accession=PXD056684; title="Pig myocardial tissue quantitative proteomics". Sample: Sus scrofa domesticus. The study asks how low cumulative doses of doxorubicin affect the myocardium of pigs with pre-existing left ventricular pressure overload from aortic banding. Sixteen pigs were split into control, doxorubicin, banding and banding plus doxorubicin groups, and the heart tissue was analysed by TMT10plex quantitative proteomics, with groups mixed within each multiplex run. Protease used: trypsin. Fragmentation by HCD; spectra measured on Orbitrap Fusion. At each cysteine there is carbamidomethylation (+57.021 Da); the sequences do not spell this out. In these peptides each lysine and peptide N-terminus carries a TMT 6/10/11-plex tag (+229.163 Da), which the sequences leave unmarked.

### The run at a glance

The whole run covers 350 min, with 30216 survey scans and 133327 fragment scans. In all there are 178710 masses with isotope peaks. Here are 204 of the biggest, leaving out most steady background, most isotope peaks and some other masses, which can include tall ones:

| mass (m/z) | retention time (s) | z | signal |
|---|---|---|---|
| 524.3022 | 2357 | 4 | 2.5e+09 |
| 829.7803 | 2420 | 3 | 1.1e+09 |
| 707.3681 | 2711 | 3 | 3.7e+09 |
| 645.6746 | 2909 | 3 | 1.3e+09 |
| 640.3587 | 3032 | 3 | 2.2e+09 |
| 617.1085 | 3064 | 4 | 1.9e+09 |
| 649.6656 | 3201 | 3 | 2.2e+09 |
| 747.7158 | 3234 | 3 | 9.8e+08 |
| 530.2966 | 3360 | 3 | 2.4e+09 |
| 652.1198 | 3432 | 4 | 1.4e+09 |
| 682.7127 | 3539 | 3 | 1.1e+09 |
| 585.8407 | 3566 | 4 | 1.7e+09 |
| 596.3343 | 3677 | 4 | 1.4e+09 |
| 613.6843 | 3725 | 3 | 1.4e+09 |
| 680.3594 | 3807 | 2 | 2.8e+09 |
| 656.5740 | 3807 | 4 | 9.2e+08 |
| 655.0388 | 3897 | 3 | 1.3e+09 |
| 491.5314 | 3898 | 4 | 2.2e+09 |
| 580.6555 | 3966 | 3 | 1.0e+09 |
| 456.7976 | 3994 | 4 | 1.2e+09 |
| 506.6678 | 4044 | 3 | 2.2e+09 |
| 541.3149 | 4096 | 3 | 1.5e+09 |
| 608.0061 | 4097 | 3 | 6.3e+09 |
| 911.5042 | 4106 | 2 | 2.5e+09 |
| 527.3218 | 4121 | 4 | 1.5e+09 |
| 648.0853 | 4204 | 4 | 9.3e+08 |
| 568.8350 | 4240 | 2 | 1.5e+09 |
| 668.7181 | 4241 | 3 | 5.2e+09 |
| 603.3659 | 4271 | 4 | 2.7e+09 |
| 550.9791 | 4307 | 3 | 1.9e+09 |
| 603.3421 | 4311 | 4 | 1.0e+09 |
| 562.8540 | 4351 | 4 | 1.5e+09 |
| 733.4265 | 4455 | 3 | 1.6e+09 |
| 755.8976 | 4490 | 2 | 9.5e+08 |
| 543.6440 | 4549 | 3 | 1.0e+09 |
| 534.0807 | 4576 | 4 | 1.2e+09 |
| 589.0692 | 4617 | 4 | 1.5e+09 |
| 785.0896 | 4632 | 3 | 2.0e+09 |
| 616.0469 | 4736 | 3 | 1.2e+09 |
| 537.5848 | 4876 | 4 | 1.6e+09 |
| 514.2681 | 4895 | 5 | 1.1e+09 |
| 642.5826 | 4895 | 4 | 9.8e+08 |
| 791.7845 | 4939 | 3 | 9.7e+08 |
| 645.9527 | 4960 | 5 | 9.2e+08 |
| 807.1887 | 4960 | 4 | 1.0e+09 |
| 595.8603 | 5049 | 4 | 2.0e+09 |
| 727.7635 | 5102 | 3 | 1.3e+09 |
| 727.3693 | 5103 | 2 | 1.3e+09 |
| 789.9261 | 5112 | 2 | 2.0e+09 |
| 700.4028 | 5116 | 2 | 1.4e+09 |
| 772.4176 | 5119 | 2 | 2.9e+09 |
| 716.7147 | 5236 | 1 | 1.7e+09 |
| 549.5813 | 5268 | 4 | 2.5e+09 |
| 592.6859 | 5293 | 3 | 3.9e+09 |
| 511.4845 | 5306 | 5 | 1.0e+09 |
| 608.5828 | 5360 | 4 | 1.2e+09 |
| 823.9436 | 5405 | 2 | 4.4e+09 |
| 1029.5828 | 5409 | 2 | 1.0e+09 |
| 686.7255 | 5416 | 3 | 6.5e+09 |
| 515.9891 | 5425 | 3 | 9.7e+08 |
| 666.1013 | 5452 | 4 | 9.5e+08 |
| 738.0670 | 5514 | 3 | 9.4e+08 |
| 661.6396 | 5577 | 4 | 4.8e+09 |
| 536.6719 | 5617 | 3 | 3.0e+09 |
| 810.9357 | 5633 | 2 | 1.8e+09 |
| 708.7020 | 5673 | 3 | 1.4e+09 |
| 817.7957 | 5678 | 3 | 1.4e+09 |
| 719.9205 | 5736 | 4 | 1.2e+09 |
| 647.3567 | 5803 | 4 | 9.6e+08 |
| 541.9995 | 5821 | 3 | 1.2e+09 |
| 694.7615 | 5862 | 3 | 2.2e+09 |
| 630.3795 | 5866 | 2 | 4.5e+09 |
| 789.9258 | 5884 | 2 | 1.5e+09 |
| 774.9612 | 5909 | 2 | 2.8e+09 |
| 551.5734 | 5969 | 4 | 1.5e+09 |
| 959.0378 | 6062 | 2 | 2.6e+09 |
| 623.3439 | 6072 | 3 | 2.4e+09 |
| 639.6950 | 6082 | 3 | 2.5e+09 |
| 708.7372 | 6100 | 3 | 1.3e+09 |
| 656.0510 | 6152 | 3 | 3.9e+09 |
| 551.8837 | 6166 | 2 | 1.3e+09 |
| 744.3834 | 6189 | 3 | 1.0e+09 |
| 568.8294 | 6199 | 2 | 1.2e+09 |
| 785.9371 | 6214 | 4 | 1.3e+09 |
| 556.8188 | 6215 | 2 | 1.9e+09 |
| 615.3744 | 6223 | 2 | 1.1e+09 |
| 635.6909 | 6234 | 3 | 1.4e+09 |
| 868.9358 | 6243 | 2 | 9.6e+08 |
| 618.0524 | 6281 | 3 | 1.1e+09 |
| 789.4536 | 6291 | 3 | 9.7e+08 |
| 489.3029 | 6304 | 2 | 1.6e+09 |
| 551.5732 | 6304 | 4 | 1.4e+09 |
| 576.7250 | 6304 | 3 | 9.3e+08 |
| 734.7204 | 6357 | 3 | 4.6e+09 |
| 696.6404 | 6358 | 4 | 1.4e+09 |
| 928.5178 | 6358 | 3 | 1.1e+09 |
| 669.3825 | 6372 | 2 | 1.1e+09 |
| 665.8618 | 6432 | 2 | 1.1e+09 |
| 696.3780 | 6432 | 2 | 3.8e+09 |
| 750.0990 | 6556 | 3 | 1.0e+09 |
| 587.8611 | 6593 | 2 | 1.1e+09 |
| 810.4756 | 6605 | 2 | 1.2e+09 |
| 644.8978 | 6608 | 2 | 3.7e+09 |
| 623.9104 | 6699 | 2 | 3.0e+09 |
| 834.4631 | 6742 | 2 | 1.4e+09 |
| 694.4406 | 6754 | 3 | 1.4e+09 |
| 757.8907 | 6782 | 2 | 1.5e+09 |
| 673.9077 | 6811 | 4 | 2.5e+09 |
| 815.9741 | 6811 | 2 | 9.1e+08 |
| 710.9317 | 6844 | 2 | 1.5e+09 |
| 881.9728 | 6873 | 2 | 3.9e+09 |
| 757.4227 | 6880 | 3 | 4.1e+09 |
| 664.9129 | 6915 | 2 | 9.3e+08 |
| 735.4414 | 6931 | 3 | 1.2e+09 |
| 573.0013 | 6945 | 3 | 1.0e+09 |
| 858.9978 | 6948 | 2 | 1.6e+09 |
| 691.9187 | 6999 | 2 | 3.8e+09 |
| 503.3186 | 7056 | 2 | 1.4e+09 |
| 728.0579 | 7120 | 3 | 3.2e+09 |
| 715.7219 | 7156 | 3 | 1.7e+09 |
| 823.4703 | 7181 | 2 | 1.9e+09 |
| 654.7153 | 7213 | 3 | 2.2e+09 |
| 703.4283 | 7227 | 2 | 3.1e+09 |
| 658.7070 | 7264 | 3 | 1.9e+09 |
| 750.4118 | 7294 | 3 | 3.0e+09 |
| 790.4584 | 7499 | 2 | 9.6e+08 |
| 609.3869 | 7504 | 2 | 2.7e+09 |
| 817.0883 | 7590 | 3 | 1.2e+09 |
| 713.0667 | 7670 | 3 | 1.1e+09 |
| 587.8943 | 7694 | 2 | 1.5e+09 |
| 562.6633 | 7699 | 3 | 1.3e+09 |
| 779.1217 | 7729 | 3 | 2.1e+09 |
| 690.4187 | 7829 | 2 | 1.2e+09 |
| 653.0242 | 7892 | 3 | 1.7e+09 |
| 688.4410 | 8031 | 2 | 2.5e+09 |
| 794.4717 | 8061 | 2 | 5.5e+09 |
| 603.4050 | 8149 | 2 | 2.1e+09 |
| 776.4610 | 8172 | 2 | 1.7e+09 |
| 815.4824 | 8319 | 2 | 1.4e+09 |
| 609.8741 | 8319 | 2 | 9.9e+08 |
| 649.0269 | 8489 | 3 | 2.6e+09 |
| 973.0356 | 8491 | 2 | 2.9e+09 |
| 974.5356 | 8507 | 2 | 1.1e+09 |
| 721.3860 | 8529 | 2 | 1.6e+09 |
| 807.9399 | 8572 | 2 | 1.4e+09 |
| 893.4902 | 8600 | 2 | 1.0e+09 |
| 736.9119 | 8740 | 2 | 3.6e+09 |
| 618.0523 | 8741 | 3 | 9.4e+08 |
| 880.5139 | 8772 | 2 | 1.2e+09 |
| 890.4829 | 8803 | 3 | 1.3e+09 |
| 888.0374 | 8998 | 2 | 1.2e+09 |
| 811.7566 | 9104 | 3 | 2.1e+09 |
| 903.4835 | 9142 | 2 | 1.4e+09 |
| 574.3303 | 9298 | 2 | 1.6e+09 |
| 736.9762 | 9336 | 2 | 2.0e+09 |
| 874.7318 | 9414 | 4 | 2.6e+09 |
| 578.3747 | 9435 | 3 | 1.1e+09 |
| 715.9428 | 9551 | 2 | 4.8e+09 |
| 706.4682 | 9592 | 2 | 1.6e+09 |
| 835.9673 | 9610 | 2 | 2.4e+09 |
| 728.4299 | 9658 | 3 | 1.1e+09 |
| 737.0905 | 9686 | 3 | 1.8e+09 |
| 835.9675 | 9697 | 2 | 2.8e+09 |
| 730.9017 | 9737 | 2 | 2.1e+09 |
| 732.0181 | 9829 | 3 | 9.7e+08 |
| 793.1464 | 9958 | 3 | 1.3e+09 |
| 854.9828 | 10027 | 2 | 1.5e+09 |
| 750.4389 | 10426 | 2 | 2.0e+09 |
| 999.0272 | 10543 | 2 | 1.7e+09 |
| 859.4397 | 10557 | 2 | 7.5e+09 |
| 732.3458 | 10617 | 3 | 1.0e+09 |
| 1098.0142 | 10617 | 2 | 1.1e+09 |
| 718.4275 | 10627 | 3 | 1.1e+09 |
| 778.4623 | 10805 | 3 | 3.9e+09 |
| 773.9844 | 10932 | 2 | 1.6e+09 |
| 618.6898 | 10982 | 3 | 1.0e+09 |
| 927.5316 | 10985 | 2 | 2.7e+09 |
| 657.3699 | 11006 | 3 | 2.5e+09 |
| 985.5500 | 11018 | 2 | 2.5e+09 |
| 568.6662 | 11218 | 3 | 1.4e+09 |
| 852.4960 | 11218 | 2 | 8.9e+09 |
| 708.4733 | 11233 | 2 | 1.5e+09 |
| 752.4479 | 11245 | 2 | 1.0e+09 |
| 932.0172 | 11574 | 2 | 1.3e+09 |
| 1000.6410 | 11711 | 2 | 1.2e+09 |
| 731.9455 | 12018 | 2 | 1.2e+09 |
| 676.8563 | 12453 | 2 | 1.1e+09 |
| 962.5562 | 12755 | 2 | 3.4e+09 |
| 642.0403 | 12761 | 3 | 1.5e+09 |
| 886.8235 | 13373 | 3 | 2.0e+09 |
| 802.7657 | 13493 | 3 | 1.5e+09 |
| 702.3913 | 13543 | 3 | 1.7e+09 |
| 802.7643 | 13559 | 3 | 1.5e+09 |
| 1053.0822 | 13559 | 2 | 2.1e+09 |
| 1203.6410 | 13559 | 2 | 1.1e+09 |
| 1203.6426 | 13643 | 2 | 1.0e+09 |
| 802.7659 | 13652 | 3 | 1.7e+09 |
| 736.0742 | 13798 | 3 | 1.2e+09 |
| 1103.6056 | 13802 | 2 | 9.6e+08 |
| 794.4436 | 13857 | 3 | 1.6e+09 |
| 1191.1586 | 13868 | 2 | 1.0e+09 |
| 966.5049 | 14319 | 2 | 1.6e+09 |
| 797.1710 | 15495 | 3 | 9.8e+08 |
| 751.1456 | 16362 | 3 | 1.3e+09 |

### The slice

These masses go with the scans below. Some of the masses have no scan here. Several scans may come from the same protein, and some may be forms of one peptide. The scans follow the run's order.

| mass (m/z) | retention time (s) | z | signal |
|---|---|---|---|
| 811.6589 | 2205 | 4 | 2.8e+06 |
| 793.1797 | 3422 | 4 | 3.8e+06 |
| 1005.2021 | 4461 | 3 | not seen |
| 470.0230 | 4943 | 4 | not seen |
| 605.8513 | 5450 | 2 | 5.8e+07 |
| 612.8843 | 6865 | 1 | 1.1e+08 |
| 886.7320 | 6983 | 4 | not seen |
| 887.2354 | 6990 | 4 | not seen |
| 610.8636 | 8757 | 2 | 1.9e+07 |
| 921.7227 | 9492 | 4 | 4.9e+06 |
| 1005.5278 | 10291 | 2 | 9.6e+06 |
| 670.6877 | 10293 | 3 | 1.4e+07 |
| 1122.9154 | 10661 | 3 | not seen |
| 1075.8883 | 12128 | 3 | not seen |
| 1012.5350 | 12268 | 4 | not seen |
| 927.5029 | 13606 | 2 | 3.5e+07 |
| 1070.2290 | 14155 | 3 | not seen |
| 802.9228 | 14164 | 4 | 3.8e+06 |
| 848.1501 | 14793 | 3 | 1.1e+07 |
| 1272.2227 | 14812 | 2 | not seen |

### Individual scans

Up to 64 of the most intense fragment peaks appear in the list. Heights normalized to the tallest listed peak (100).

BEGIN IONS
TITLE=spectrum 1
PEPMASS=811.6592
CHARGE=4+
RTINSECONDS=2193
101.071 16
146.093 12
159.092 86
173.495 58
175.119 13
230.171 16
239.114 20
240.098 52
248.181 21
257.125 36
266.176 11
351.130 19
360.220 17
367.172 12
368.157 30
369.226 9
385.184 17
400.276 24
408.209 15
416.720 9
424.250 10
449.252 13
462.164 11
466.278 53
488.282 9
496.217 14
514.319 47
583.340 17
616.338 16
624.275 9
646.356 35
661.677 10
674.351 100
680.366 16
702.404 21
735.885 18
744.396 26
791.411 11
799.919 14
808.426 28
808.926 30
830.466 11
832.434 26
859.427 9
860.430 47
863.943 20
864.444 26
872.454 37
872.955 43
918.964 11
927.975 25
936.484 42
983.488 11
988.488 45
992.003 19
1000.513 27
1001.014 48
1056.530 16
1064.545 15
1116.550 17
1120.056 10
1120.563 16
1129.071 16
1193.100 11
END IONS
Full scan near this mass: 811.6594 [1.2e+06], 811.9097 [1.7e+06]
Peak identities: 424.250: y7^2, 488.282: y8^2 +Q, 616.338: y10^2 +QQ, 680.366: y11^2 +Q, 744.396: y12^2 +Q, 808.426: y13^2 +Q, 872.454: y14^2 +Q, 936.484: y15^2 +Q, 1000.513: y16^2 +Q, 1064.545: y17^2 +Q, 400.276: b2 +GL, 514.319: b3 +N, 674.351: b4 +C, 860.430: b5 +W, 988.488: b6 +Q, 1116.550: b7 +Q, 830.466: y7-17, 735.885: y12-17^2, 799.919: y13-17^2, 863.943: y14-17^2, 927.975: y15-17^2, 992.003: y16-17^2, 1120.056: y18-17^2, 646.356: a4, 832.434: a5, 257.125: int QQ, 385.184: int QQQ, 101.071: Imm-Q, 159.092: Imm-W, 230.171: intact tag, 808.926: y13^2 iso1, 864.444: y14-17^2 iso1, 872.955: y14^2 iso1, 1001.014: y16^2 iso1, 1120.563: y18-17^2 iso1
Best match: GLNCWQQQQQQQQQQQQPRPPPRQ (prob. 99%)
Protein: Tensin 1 (A0A8D1EGZ7)

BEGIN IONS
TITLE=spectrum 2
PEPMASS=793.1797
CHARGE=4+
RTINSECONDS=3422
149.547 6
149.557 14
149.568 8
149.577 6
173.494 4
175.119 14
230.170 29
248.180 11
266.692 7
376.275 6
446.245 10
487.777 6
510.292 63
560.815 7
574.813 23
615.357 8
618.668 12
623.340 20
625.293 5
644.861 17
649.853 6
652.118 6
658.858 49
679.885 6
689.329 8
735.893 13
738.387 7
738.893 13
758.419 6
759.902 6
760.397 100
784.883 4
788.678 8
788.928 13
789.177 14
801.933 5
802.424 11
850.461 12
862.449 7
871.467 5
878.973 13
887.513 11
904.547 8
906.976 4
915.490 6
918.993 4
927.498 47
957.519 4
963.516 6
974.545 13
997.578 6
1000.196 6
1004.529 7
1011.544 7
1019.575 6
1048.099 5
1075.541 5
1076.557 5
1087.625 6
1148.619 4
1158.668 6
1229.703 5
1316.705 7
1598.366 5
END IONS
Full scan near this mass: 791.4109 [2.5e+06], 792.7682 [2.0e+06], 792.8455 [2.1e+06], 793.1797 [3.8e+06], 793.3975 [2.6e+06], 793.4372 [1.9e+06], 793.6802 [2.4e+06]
Peak identities: 175.119: y1 +R, 266.692: y2^2 +K, 887.513: y5 +PEE, 974.545: y6 +S, 487.777: y6^2, 1087.625: y7 +L, 1158.668: y8 +A, 1229.703: y9 +A, 615.357: y9^2, 758.419: y12^2 +SAQ, 801.933: y13^2 +S, 850.461: y14^2 +P, 878.973: y15^2 +G, 927.498: y16^2 +P, 618.668: y16^3, 1011.544: y18^2 +PA, 446.245: b2 +TD, 904.547: b4 +KT, 1019.575: b5 +D, 510.292: b5^2, 1148.619: b6 +E, 574.813: b6^2, 623.340: b7^2 +P, 1316.705: b8 +A, 658.858: b8^2, 735.893: b10^2 +PG, 906.976: b14^2, 957.519: y6-17, 918.993: y16-17^2, 649.853: b8-18^2, 862.449: b13-18^2, 788.678: parent-18^4, 788.928: parent-17^4, 230.170: intact tag, 789.177: parent-17^4 iso1
Best match: TDKTDEPAPGPSSAQAALSPEEKR (prob. 99%)
Protein: Tensin 1 (A0A8D1EGZ7)

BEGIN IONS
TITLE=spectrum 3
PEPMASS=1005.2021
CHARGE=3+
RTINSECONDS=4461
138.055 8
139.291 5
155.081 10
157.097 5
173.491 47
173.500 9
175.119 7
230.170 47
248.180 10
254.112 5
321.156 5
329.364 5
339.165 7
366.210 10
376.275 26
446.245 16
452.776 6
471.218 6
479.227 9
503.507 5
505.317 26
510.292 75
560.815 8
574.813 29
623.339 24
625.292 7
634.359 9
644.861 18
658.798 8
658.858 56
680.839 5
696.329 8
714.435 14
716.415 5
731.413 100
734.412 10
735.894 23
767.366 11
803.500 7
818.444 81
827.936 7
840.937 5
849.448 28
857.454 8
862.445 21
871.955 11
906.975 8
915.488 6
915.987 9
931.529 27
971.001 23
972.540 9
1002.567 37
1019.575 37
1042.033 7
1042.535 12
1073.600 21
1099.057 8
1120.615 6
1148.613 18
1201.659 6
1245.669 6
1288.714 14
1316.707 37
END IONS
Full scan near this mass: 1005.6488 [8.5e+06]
Against scan 2, this peptide measures about 156.11 Da lighter. Shared peaks include scan 2's b5^2, b6, b6^2, b7^2, b8, b8^2, b10^2 and b14^2. Moved by the same mass: scan 2's y5 to 731.413 (y4 here), y6 to 818.444 (y5 here), y7 to 931.529 (y6 here), y8 to 1002.567 (y7 here), y9 to 1073.600 (y8 here).
Peak identities: 376.275: y1 +K, 505.317: y2 +E, 634.359: y3 +E, 731.413: y4 +P, 366.210: y4^2, 818.444: y5 +S, 931.529: y6 +L, 1002.567: y7 +A, 1073.600: y8 +A, 1201.659: y9 +Q, 849.448: y15^2, 446.245: b2 +TD, 803.500: b3 +K, 452.776: b4^2 +T, 1019.575: b5 +D, 510.292: b5^2, 1148.613: b6 +E, 574.813: b6^2, 1245.669: b7 +P, 623.339: b7^2, 1316.707: b8 +A, 658.858: b8^2, 735.894: b10^2 +PG, 827.936: b12^2 +PS, 906.975: b14^2 +SA, 971.001: b15^2 +Q, 1042.033: b17^2 +AA, 840.937: y15-17^2, 862.445: b13-18^2, 1120.615: a6, 1288.714: a8, 155.081: int PG, 339.165: int PGPS, 471.218: int PSSAQ, 230.170: intact tag, 1042.535: b17^2 iso1
Best match: TDKTDEPAPGPSSAQAALSPEEK (prob. 99%)
Protein: Tensin 1 (A0A8D1EGZ7)

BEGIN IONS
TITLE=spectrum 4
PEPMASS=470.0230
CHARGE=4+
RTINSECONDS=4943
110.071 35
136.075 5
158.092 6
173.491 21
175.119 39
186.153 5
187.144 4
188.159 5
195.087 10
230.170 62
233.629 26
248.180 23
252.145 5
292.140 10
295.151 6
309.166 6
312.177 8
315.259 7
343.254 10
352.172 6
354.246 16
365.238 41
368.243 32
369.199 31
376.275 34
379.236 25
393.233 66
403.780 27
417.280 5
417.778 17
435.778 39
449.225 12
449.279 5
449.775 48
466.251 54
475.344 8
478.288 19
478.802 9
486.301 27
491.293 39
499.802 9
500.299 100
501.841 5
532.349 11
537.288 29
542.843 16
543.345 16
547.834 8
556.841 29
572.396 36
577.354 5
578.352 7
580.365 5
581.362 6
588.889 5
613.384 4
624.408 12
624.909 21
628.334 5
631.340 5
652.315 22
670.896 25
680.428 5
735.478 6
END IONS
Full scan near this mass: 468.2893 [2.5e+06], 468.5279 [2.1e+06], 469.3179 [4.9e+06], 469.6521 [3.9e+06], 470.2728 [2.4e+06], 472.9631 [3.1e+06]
Peak identities: -
Best match: no reliable match

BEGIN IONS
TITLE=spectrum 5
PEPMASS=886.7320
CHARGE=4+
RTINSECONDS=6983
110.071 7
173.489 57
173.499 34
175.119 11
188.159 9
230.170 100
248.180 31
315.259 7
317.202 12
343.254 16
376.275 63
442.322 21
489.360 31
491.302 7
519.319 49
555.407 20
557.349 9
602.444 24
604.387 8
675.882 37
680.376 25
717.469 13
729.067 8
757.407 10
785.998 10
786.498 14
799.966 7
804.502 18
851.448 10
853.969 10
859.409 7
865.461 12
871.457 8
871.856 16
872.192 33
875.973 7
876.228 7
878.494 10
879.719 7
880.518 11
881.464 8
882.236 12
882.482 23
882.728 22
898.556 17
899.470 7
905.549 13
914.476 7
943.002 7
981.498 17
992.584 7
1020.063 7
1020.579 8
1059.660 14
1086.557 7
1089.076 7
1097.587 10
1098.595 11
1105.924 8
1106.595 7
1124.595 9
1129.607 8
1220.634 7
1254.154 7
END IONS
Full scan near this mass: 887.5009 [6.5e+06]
Peak identities: 376.275: y1 +K, 489.360: y2 +L, 602.444: y3 +L, 717.469: y4 +D, 804.502: y5 +S, 905.549: y6 +T, 992.584: y7 +S, 1097.587: y17^2, 1254.154: y20^2 +PTD, 343.254: b1 +L, 442.322: b2 +V, 555.407: b3 +I, 519.319: b7^2, 675.882: b10^2 +PTD, 1020.063: b14^2, 680.376: b14^3, 757.407: b17^3 +SSG, 851.448: b20^3 +PAN, 981.498: b24^3, 786.498: y5-18, 1089.076: y17-17^2, 315.259: a1, 882.236: parent-18^4, 882.482: parent-17^4, 230.170: intact tag, 882.728: parent-17^4 iso1
Best match: LVIPNRDPTDESKDSSGPANSTSDLLK (prob. 99%)
Protein: Tensin 1 (A0A8D1EGZ7)

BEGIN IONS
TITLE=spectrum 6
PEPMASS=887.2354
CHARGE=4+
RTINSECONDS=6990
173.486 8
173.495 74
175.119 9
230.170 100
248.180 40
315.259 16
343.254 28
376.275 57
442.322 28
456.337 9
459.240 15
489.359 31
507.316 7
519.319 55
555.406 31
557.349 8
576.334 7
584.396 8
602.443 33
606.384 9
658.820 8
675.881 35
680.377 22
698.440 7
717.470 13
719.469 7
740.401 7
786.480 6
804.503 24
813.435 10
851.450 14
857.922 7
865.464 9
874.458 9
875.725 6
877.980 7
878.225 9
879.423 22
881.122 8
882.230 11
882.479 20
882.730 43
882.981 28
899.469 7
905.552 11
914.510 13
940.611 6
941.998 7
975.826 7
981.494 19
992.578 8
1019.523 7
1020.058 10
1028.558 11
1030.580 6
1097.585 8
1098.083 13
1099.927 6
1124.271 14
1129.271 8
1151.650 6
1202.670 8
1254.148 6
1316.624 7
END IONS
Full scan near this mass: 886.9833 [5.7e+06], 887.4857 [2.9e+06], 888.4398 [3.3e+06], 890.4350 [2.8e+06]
Peak identities: 376.275: y1 +K, 489.359: y2 +L, 602.443: y3 +L, 717.470: y4 +D, 804.503: y5 +S, 905.552: y6 +T, 992.578: y7 +S, 1097.585: y17^2, 1254.148: y20^2 +PTD, 343.254: b1 +L, 442.322: b2 +V, 555.406: b3 +I, 519.319: b7^2, 675.881: b10^2 +PTD, 740.401: b11^2 +E, 1020.058: b14^2 +SKD, 680.377: b14^3, 813.435: b19^3, 851.450: b20^3 +N, 981.494: b24^3, 1098.083: b16-18^2, 315.259: a1, 882.230: parent-18^4, 882.479: parent-17^4, 230.170: intact tag, 882.730: parent-17^4 iso1, 882.981: parent-17^4 iso2
Best match: LVIPNRDPTDESKDSSGPANSTSDLLK selected as M+2 (prob. 99%)
Protein: Tensin 1 (A0A8D1EGZ7)

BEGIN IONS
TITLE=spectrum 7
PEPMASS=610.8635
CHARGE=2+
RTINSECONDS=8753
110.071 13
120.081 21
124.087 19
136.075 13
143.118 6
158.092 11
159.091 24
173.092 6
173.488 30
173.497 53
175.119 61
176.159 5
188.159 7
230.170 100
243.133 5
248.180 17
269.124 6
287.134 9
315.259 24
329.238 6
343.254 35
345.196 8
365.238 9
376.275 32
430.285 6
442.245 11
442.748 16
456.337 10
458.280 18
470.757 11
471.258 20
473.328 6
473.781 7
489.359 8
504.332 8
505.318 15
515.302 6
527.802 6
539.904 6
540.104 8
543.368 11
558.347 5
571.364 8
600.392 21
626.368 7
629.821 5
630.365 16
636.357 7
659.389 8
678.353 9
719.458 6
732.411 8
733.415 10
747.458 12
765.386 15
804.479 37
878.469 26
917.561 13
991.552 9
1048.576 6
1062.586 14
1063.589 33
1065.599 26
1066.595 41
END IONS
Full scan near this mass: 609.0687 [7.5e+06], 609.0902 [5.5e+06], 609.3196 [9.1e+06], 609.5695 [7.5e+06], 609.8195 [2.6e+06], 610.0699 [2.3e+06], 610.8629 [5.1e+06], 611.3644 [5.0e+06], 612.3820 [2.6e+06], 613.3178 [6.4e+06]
Peak identities: 175.119: y1 +R, 678.353: y6, 765.386: y7 +S, 878.469: y8 +L, 343.254: b1 +L, 456.337: b2 +L, 543.368: b3 +S, 600.392: b4 +G, 747.458: b5 +F, 804.479: b6 +G, 917.561: b7 +L, 158.092: y1-17, 287.134: y2-17, 315.259: a1, 719.458: a5, 120.081: Imm-F, 230.170: intact tag
Best match: LLSGFGLER (prob. 99%)
Protein: Tensin 1 (A0A8D1EGZ7)

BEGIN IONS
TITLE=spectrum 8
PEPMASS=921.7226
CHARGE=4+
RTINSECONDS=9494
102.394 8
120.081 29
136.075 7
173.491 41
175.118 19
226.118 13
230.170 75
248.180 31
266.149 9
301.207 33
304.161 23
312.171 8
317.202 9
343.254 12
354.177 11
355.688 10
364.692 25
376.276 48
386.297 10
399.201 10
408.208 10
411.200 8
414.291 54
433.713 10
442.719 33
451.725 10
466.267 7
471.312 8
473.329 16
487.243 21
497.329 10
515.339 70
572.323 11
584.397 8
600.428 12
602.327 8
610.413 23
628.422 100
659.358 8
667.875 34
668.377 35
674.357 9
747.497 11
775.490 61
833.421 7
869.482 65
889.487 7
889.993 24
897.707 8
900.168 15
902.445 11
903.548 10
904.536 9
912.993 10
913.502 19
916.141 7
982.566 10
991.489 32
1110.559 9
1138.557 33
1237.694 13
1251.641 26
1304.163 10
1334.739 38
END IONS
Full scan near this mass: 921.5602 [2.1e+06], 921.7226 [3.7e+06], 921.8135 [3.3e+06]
Peak identities: 175.118: y1 +R, 602.327: y5, 869.482: y8 +PGL, 982.566: y9 +L, 1237.694: y12 +PAS, 1334.739: y13 +P, 667.875: y13^2, 317.202: b1 +S, 572.323: b4 +PAS, 659.358: b5 +S, 833.421: b7 +SS, 991.489: b9 +SA, 1138.557: b10 +F, 1251.641: b11 +L, 902.445: b8-18, 1110.559: a10, 266.149: int PPA, 354.177: int PQQ, 411.200: int GPQQ, 466.267: int PPASL, 120.081: Imm-F, 230.170: intact tag, 668.377: y13^2 iso1
Best match: SPASSSSSAFLPTTQSSSGPQQPPASLPGLTTQPR (prob. 90%)
Protein: Tensin 1 (A0A8D1EGZ7)

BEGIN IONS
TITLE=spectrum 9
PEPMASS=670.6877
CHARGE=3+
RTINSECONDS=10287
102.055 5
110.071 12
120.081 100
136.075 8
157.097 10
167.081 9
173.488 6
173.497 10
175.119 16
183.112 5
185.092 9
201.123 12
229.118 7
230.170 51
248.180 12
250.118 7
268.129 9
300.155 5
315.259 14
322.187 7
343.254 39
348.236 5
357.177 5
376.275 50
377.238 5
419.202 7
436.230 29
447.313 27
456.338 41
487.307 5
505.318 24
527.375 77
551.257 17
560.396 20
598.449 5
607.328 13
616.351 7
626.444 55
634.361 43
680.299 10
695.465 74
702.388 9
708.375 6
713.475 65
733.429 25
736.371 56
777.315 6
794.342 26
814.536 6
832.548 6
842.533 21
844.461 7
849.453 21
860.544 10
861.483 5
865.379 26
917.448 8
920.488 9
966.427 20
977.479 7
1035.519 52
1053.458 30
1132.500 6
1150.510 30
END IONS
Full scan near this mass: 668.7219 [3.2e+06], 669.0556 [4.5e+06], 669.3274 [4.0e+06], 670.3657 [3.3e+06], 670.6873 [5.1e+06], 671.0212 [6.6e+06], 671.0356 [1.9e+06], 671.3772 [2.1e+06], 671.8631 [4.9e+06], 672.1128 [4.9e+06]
Peak identities: 175.119: y1 +R, 322.187: y2 +F, 436.230: y3 +N, 551.257: y4 +D, 680.299: y5 +E, 794.342: y6 +N, 865.379: y7 +A, 966.427: y8 +T, 1053.458: y9 +S, 1150.510: y10 +P, 343.254: b1 +I, 456.338: b2 +I, 527.375: b3 +A, 626.444: b4 +V, 713.475: b5 +S, 860.544: b6 +F, 419.202: y3-17, 777.315: y6-17, 1132.500: y10-18, 695.465: b5-18, 842.533: b6-18, 315.259: a1, 598.449: a4, 832.548: a6, 157.097: int PS-28, 167.081: int PS-18, 185.092: int PS, 357.177: int PSTA, 102.055: Imm-E, 120.081: Imm-F, 230.170: intact tag
Best match: IIAVSFPSTANEDNFR (prob. 99%)
Protein: Tensin 1 (A0A8D1EGZ7)
Probable second peptide in the scan: FTEELADLQVEEK/3 at m/z 670.37, with 376.275: y1, 505.318: y2, 607.328: b3, 634.361: y3, 733.429: y4, 736.371: b4, 849.453: b5, 861.483: y5, 920.488: b6, 1035.519: b7

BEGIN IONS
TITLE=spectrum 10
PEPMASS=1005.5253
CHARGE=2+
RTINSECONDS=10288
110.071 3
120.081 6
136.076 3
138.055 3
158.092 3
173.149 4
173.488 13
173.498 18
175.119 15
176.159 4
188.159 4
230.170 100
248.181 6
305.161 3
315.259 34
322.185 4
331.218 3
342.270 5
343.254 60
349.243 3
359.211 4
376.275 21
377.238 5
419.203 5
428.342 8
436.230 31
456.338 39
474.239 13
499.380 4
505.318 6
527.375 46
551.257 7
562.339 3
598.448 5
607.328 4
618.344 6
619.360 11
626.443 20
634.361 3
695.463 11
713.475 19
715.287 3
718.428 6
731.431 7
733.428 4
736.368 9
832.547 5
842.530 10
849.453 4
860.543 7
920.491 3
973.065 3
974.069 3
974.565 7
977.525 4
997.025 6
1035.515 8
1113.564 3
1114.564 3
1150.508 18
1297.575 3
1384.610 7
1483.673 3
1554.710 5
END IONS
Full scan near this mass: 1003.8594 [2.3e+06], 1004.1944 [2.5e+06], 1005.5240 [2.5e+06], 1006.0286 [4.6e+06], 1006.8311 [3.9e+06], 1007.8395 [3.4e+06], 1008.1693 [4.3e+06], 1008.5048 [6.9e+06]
The same neutral mass as scan 9, in a different charge state and at about the same time. The peaks in common include scan 9's b4, b5, b6, y1, y2, y3, y4 and y10.
Peak identities: 175.119: y1 +R, 322.185: y2 +F, 436.230: y3 +N, 551.257: y4 +D, 1150.508: y10, 1297.575: y11 +F, 1384.610: y12 +S, 1483.673: y13 +V, 1554.710: y14 +A, 343.254: b1 +I, 456.338: b2 +I, 527.375: b3 +A, 626.443: b4 +V, 713.475: b5 +S, 860.543: b6 +F, 158.092: y1-17, 305.161: y2-17, 419.203: y3-17, 695.463: b5-18, 842.530: b6-18, 315.259: a1, 428.342: a2, 499.380: a3, 598.448: a4, 832.547: a6, 120.081: Imm-F, 230.170: intact tag
Best match: IIAVSFPSTANEDNFR (prob. 99%)
Protein: Tensin 1 (A0A8D1EGZ7)

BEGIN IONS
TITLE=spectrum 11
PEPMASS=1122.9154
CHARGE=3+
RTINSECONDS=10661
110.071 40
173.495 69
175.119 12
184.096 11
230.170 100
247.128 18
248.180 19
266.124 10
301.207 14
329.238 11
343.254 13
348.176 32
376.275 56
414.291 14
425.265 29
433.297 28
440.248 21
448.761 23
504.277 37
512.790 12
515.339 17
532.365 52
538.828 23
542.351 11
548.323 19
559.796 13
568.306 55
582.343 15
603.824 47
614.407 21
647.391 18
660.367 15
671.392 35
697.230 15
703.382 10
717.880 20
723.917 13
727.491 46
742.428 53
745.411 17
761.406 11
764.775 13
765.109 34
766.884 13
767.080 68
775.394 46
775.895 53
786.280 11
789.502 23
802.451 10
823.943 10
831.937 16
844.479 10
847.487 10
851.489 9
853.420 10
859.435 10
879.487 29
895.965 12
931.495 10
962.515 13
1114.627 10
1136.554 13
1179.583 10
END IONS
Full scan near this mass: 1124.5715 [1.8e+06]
Peak identities: 175.119: y1 +R, 515.339: y4 +VQL, 614.407: y5 +V, 895.965: y13^2, 931.495: y14^2 +A, 343.254: b1 +L, 851.489: b5, 660.367: b9^2, 853.420: b13^2, 962.515: b6-18, 110.071: Imm-H, 230.170: intact tag
Best match: LEHIEELPEEGAEKSDDM(+15.99)PEVVQLR (prob. 40%); or VELRASWM(+15.99)EQQGPEYWDLNTRGVK (prob. 5%); or something unlisted (prob. 55%)
Protein: Protein FAM13B (FAM13B, A0A8D1LIT4), if the peptide is right

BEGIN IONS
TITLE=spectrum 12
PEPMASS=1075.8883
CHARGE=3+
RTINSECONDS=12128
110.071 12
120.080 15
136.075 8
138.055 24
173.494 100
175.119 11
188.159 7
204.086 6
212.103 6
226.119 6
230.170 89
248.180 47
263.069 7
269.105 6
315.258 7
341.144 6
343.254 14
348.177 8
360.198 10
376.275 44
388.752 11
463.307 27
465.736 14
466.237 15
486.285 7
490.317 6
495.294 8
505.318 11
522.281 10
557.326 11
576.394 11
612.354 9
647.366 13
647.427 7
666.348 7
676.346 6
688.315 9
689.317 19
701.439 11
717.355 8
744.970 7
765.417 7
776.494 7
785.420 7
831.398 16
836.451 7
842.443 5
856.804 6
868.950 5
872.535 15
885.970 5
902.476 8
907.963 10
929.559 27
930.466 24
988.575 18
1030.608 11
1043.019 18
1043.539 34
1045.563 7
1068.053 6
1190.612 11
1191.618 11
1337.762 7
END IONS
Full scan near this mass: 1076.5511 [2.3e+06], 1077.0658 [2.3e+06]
Peak identities: 376.275: y1 +K, 463.307: y2 +S, 576.394: y3 +I, 647.427: y4 +A, 872.535: y6 +PQ, 929.559: y7 +G, 1030.608: y8 +T, 486.285: b3 +QGA, 557.326: b4 +A, 717.355: b5 +C, 831.398: b6 +N, 930.466: b7 +V, 1043.539: b8 +L, 1190.612: b9 +F, 902.476: a7, 120.080: Imm-F, 230.170: intact tag, 1191.618: b9 iso1
Best match: QGAACNVLFLN(+0.98)SVDM(+15.99)ESLTGPQAISK (prob. 85%); or something unlisted (prob. 15%)
Protein: Tensin 1 (A0A8D1EGZ7)

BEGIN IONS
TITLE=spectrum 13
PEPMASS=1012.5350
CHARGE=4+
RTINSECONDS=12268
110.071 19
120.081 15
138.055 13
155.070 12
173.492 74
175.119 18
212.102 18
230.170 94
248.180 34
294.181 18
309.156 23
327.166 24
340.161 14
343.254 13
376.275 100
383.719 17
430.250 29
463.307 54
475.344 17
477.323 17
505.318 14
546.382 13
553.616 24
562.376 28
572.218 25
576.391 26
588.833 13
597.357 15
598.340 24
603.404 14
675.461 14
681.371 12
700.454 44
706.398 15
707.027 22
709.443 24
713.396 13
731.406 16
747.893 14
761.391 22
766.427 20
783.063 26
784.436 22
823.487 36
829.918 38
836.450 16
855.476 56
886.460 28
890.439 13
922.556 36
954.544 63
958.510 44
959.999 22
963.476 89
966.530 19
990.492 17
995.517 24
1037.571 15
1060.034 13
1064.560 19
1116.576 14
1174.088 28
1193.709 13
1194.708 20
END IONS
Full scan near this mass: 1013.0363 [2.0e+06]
Peak identities: 376.275: y1 +K, 463.307: y2 +S, 562.376: y3 +V, 709.443: y4 +F, 823.487: y5 +N, 922.556: y6 +V, 1193.709: y9 +SAI, 597.357: y9^2, 588.833: b7^2, 681.371: b9^2 +NA, 761.391: b10^2 +C, 829.918: b11^2 +H, 553.616: b11^3, 886.460: b12^2 +L, 959.999: b13^2 +F, 995.517: b14^2 +A, 1060.034: b15^2 +E, 707.027: b15^3, 1116.576: b16^2 +L, 1174.088: b17^2 +D, 783.063: b17^3, 327.166: int PASA, 340.161: int PNQ, 110.071: Imm-H, 120.081: Imm-F, 230.170: intact tag
Best match: KQGSTTDNACHLFAELDPNQPASAIVNFVSK (prob. 99%)
Protein: Tensin 1 (A0A8D1EGZ7)

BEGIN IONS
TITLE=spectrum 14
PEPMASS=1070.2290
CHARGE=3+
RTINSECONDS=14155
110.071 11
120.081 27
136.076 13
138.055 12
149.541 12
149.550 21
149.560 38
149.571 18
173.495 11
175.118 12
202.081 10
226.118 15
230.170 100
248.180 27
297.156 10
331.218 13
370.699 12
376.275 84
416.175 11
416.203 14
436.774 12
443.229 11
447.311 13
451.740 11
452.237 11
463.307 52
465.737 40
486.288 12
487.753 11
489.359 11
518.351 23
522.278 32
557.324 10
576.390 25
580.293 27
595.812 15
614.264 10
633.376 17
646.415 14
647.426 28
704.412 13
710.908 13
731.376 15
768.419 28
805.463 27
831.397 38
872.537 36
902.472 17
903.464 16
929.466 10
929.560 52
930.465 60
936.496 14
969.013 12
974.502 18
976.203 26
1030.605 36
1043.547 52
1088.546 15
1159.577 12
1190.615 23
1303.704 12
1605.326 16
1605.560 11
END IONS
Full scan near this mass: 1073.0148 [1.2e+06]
Relative to scan 12, the neutral mass is about 16.98 Da lighter. Recurring here: scan 12's b9, y1, y2, y3, y4, y6, y7 and y8.
Peak identities: 376.275: y1 +K, 463.307: y2 +S, 576.390: y3 +I, 647.426: y4 +A, 872.537: y6 +PQ, 436.774: y6^2, 929.560: y7 +G, 1030.605: y8 +T, 486.288: b3 +QGA, 557.324: b4 +A, 831.397: b6 +CN, 930.465: b7 +V, 1043.547: b8 +L, 1190.615: b9 +F, 1303.704: b10 +L, 902.472: a7, 297.156: int PQA, 416.175: int NSVD, 120.081: Imm-F, 230.170: intact tag
Best match: QGAACNVLFLNSVDMESLTGPQAISK (prob. 99%)
Protein: Tensin 1 (A0A8D1EGZ7)

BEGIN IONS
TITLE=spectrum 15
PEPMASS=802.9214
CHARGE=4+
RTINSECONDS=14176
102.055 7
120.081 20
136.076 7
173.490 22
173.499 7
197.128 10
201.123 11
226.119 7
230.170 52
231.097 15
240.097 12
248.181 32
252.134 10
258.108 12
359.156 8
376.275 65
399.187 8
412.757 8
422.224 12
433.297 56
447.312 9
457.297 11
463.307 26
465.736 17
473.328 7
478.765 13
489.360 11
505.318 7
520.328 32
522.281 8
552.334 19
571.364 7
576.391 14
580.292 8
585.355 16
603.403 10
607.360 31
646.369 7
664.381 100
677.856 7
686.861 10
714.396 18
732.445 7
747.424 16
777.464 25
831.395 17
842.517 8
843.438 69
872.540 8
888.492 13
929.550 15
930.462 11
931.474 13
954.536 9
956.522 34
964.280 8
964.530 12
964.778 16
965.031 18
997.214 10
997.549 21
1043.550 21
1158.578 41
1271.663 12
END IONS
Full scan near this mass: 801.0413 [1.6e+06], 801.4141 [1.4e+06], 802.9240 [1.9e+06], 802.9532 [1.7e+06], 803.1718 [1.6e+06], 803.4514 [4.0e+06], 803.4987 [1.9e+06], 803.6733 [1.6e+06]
The same neutral mass as scan 14, in a different charge state and at about the same time. Shared peaks include scan 14's b6, b7, b8, y1, y2, y3 and y6.
Peak identities: 376.275: y1 +K, 463.307: y2 +S, 576.391: y3 +I, 872.540: y6 +PQA, 831.395: b6, 930.462: b7 +V, 1043.550: b8 +L, 102.055: Imm-E, 120.081: Imm-F, 230.170: intact tag
Best match: QGAACNVLFLNSVDMESLTGPQAISK (prob. 90%)
Protein: Tensin 1 (A0A8D1EGZ7)
Probable second peptide in the scan: NLQEEISDLTEQLGSSGK/3 at m/z 802.76, with 433.297: y2, 457.297: b2, 520.328: y3, 585.355: b3, 607.360: y4, 664.381: y5, 714.396: b4, 777.464: y6, 843.438: b5, 956.522: b6, 1158.578: b8, 1271.663: b9

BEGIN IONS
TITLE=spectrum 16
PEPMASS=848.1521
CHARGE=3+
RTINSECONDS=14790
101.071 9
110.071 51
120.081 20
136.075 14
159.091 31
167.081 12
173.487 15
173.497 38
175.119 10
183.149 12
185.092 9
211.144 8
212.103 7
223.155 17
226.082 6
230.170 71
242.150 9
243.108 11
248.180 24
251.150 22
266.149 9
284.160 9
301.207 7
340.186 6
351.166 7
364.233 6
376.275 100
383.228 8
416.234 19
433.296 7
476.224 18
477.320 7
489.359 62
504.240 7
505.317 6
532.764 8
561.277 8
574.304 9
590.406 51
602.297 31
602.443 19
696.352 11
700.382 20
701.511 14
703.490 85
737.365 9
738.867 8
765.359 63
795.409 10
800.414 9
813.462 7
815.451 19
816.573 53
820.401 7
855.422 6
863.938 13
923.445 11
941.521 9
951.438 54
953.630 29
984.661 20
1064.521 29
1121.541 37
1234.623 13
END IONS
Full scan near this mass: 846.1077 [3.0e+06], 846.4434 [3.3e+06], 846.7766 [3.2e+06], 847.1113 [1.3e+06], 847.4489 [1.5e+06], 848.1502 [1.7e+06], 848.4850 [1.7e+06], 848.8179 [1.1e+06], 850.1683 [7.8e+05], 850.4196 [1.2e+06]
Peak identities: 376.275: y1 +K, 489.359: y2 +L, 590.406: y3 +T, 703.490: y4 +L, 816.573: y5 +L, 953.630: y6 +H, 477.320: y6^2, 301.207: b1 +A, 416.234: b2 +D, 602.297: b4 +GE, 765.359: b5 +Y, 951.438: b6 +W, 1064.521: b7 +L, 1121.541: b8 +G, 1234.623: b9 +L, 863.938: b13^2, 855.422: b13-17^2, 574.304: a4, 737.365: a5, 923.445: a6, 223.155: int LH-28, 242.150: int LQ, 243.108: int QN, 251.150: int LH, 364.233: int LHL, 101.071: Imm-Q, 110.071: Imm-H, 136.075: Imm-Y, 159.091: Imm-W, 230.170: intact tag
Best match: ADGEYWLGLQNLHLLTLK (prob. 99%)
Protein: Microfibril-associated glycoprotein 4 (A0A8D1KC06)

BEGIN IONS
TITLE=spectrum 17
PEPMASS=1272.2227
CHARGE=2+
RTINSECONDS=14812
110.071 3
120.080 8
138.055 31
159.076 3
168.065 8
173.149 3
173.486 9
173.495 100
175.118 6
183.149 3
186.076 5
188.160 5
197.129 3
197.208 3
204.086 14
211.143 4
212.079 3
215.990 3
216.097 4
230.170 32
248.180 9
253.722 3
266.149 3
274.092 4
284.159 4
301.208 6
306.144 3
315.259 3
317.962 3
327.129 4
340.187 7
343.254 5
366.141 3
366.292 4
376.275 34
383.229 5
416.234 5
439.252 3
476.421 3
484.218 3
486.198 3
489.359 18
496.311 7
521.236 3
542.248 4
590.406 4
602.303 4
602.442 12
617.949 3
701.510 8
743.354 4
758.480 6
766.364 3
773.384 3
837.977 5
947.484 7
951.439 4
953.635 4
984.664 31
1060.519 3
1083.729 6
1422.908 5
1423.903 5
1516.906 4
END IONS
Peak identities: 376.275: y1 +K, 489.359: y2 +L, 590.406: y3 +T, 953.635: y6 +HLL, 301.208: b1 +A, 416.234: b2 +D, 602.303: b4 +GE, 951.439: b6 +YW, 110.071: Imm-H, 230.170: intact tag
Best match: ADGEYWLGLQNLHLLTLK selected as M+1 (prob. 70%); or ADGEYWLGLQ(+0.98)NLHLLTLK (prob. 10%); or ADGEYWLGLQN(+0.98)LHLLTLK (prob. 5%); or something unlisted (prob. 15%)
Protein: Microfibril-associated glycoprotein 4 (A0A8D1KC06)

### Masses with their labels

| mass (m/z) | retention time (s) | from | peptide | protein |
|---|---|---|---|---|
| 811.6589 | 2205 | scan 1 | GLNCWQQQQQQQQQQQQPRPPPRQ | Tensin 1 (A0A8D1EGZ7) |
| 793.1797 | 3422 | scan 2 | TDKTDEPAPGPSSAQAALSPEEKR | Tensin 1 (A0A8D1EGZ7) |
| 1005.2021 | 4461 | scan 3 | TDKTDEPAPGPSSAQAALSPEEK | Tensin 1 (A0A8D1EGZ7) |
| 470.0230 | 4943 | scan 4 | unknown | - |
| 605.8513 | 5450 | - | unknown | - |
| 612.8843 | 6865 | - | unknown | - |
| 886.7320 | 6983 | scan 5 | LVIPNRDPTDESKDSSGPANSTSDLLK | Tensin 1 (A0A8D1EGZ7) |
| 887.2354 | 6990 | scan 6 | LVIPNRDPTDESKDSSGPANSTSDLLK selected as M+2 | Tensin 1 (A0A8D1EGZ7) |
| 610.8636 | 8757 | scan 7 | LLSGFGLER | Tensin 1 (A0A8D1EGZ7) |
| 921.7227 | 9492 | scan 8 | SPASSSSSAFLPTTQSSSGPQQPPASLPGLTTQPR | Tensin 1 (A0A8D1EGZ7) |
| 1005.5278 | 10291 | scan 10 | IIAVSFPSTANEDNFR | Tensin 1 (A0A8D1EGZ7) |
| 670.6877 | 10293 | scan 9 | IIAVSFPSTANEDNFR | Tensin 1 (A0A8D1EGZ7) |
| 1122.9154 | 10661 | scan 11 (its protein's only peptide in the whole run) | LEHIEELPEEGAEKSDDM(+15.99)PEVVQLR (only a guess) | FAM13B, if the peptide is right (rests on one peptide) |
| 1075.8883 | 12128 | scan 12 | QGAACNVLFLN(+0.98)SVDM(+15.99)ESLTGPQAISK | Tensin 1 (A0A8D1EGZ7) |
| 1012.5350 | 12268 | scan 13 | KQGSTTDNACHLFAELDPNQPASAIVNFVSK | Tensin 1 (A0A8D1EGZ7) |
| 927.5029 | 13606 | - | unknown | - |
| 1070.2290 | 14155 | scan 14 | QGAACNVLFLNSVDMESLTGPQAISK | Tensin 1 (A0A8D1EGZ7) |
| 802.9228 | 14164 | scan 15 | QGAACNVLFLNSVDMESLTGPQAISK | Tensin 1 (A0A8D1EGZ7) |
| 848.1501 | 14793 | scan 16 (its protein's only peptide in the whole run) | ADGEYWLGLQNLHLLTLK | Microfibril-associated glycoprotein 4 (A0A8D1KC06) (rests on one peptide) |
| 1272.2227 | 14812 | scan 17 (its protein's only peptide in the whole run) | ADGEYWLGLQNLHLLTLK selected as M+1 (uncertain) | Microfibril-associated glycoprotein 4 (A0A8D1KC06) (rests on one peptide) |

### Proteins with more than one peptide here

- Scans 1, 2, 3, 5, 6, 7, 8, 9, 10, 12, 13, 14 and 15: 9 peptides of Tensin 1 (A0A8D1EGZ7). These scans cover residues 254-269, 647-670, 675-683, 878-901, 1049-1083, 1827-1879 and 1955-1985 of its 1994 residues.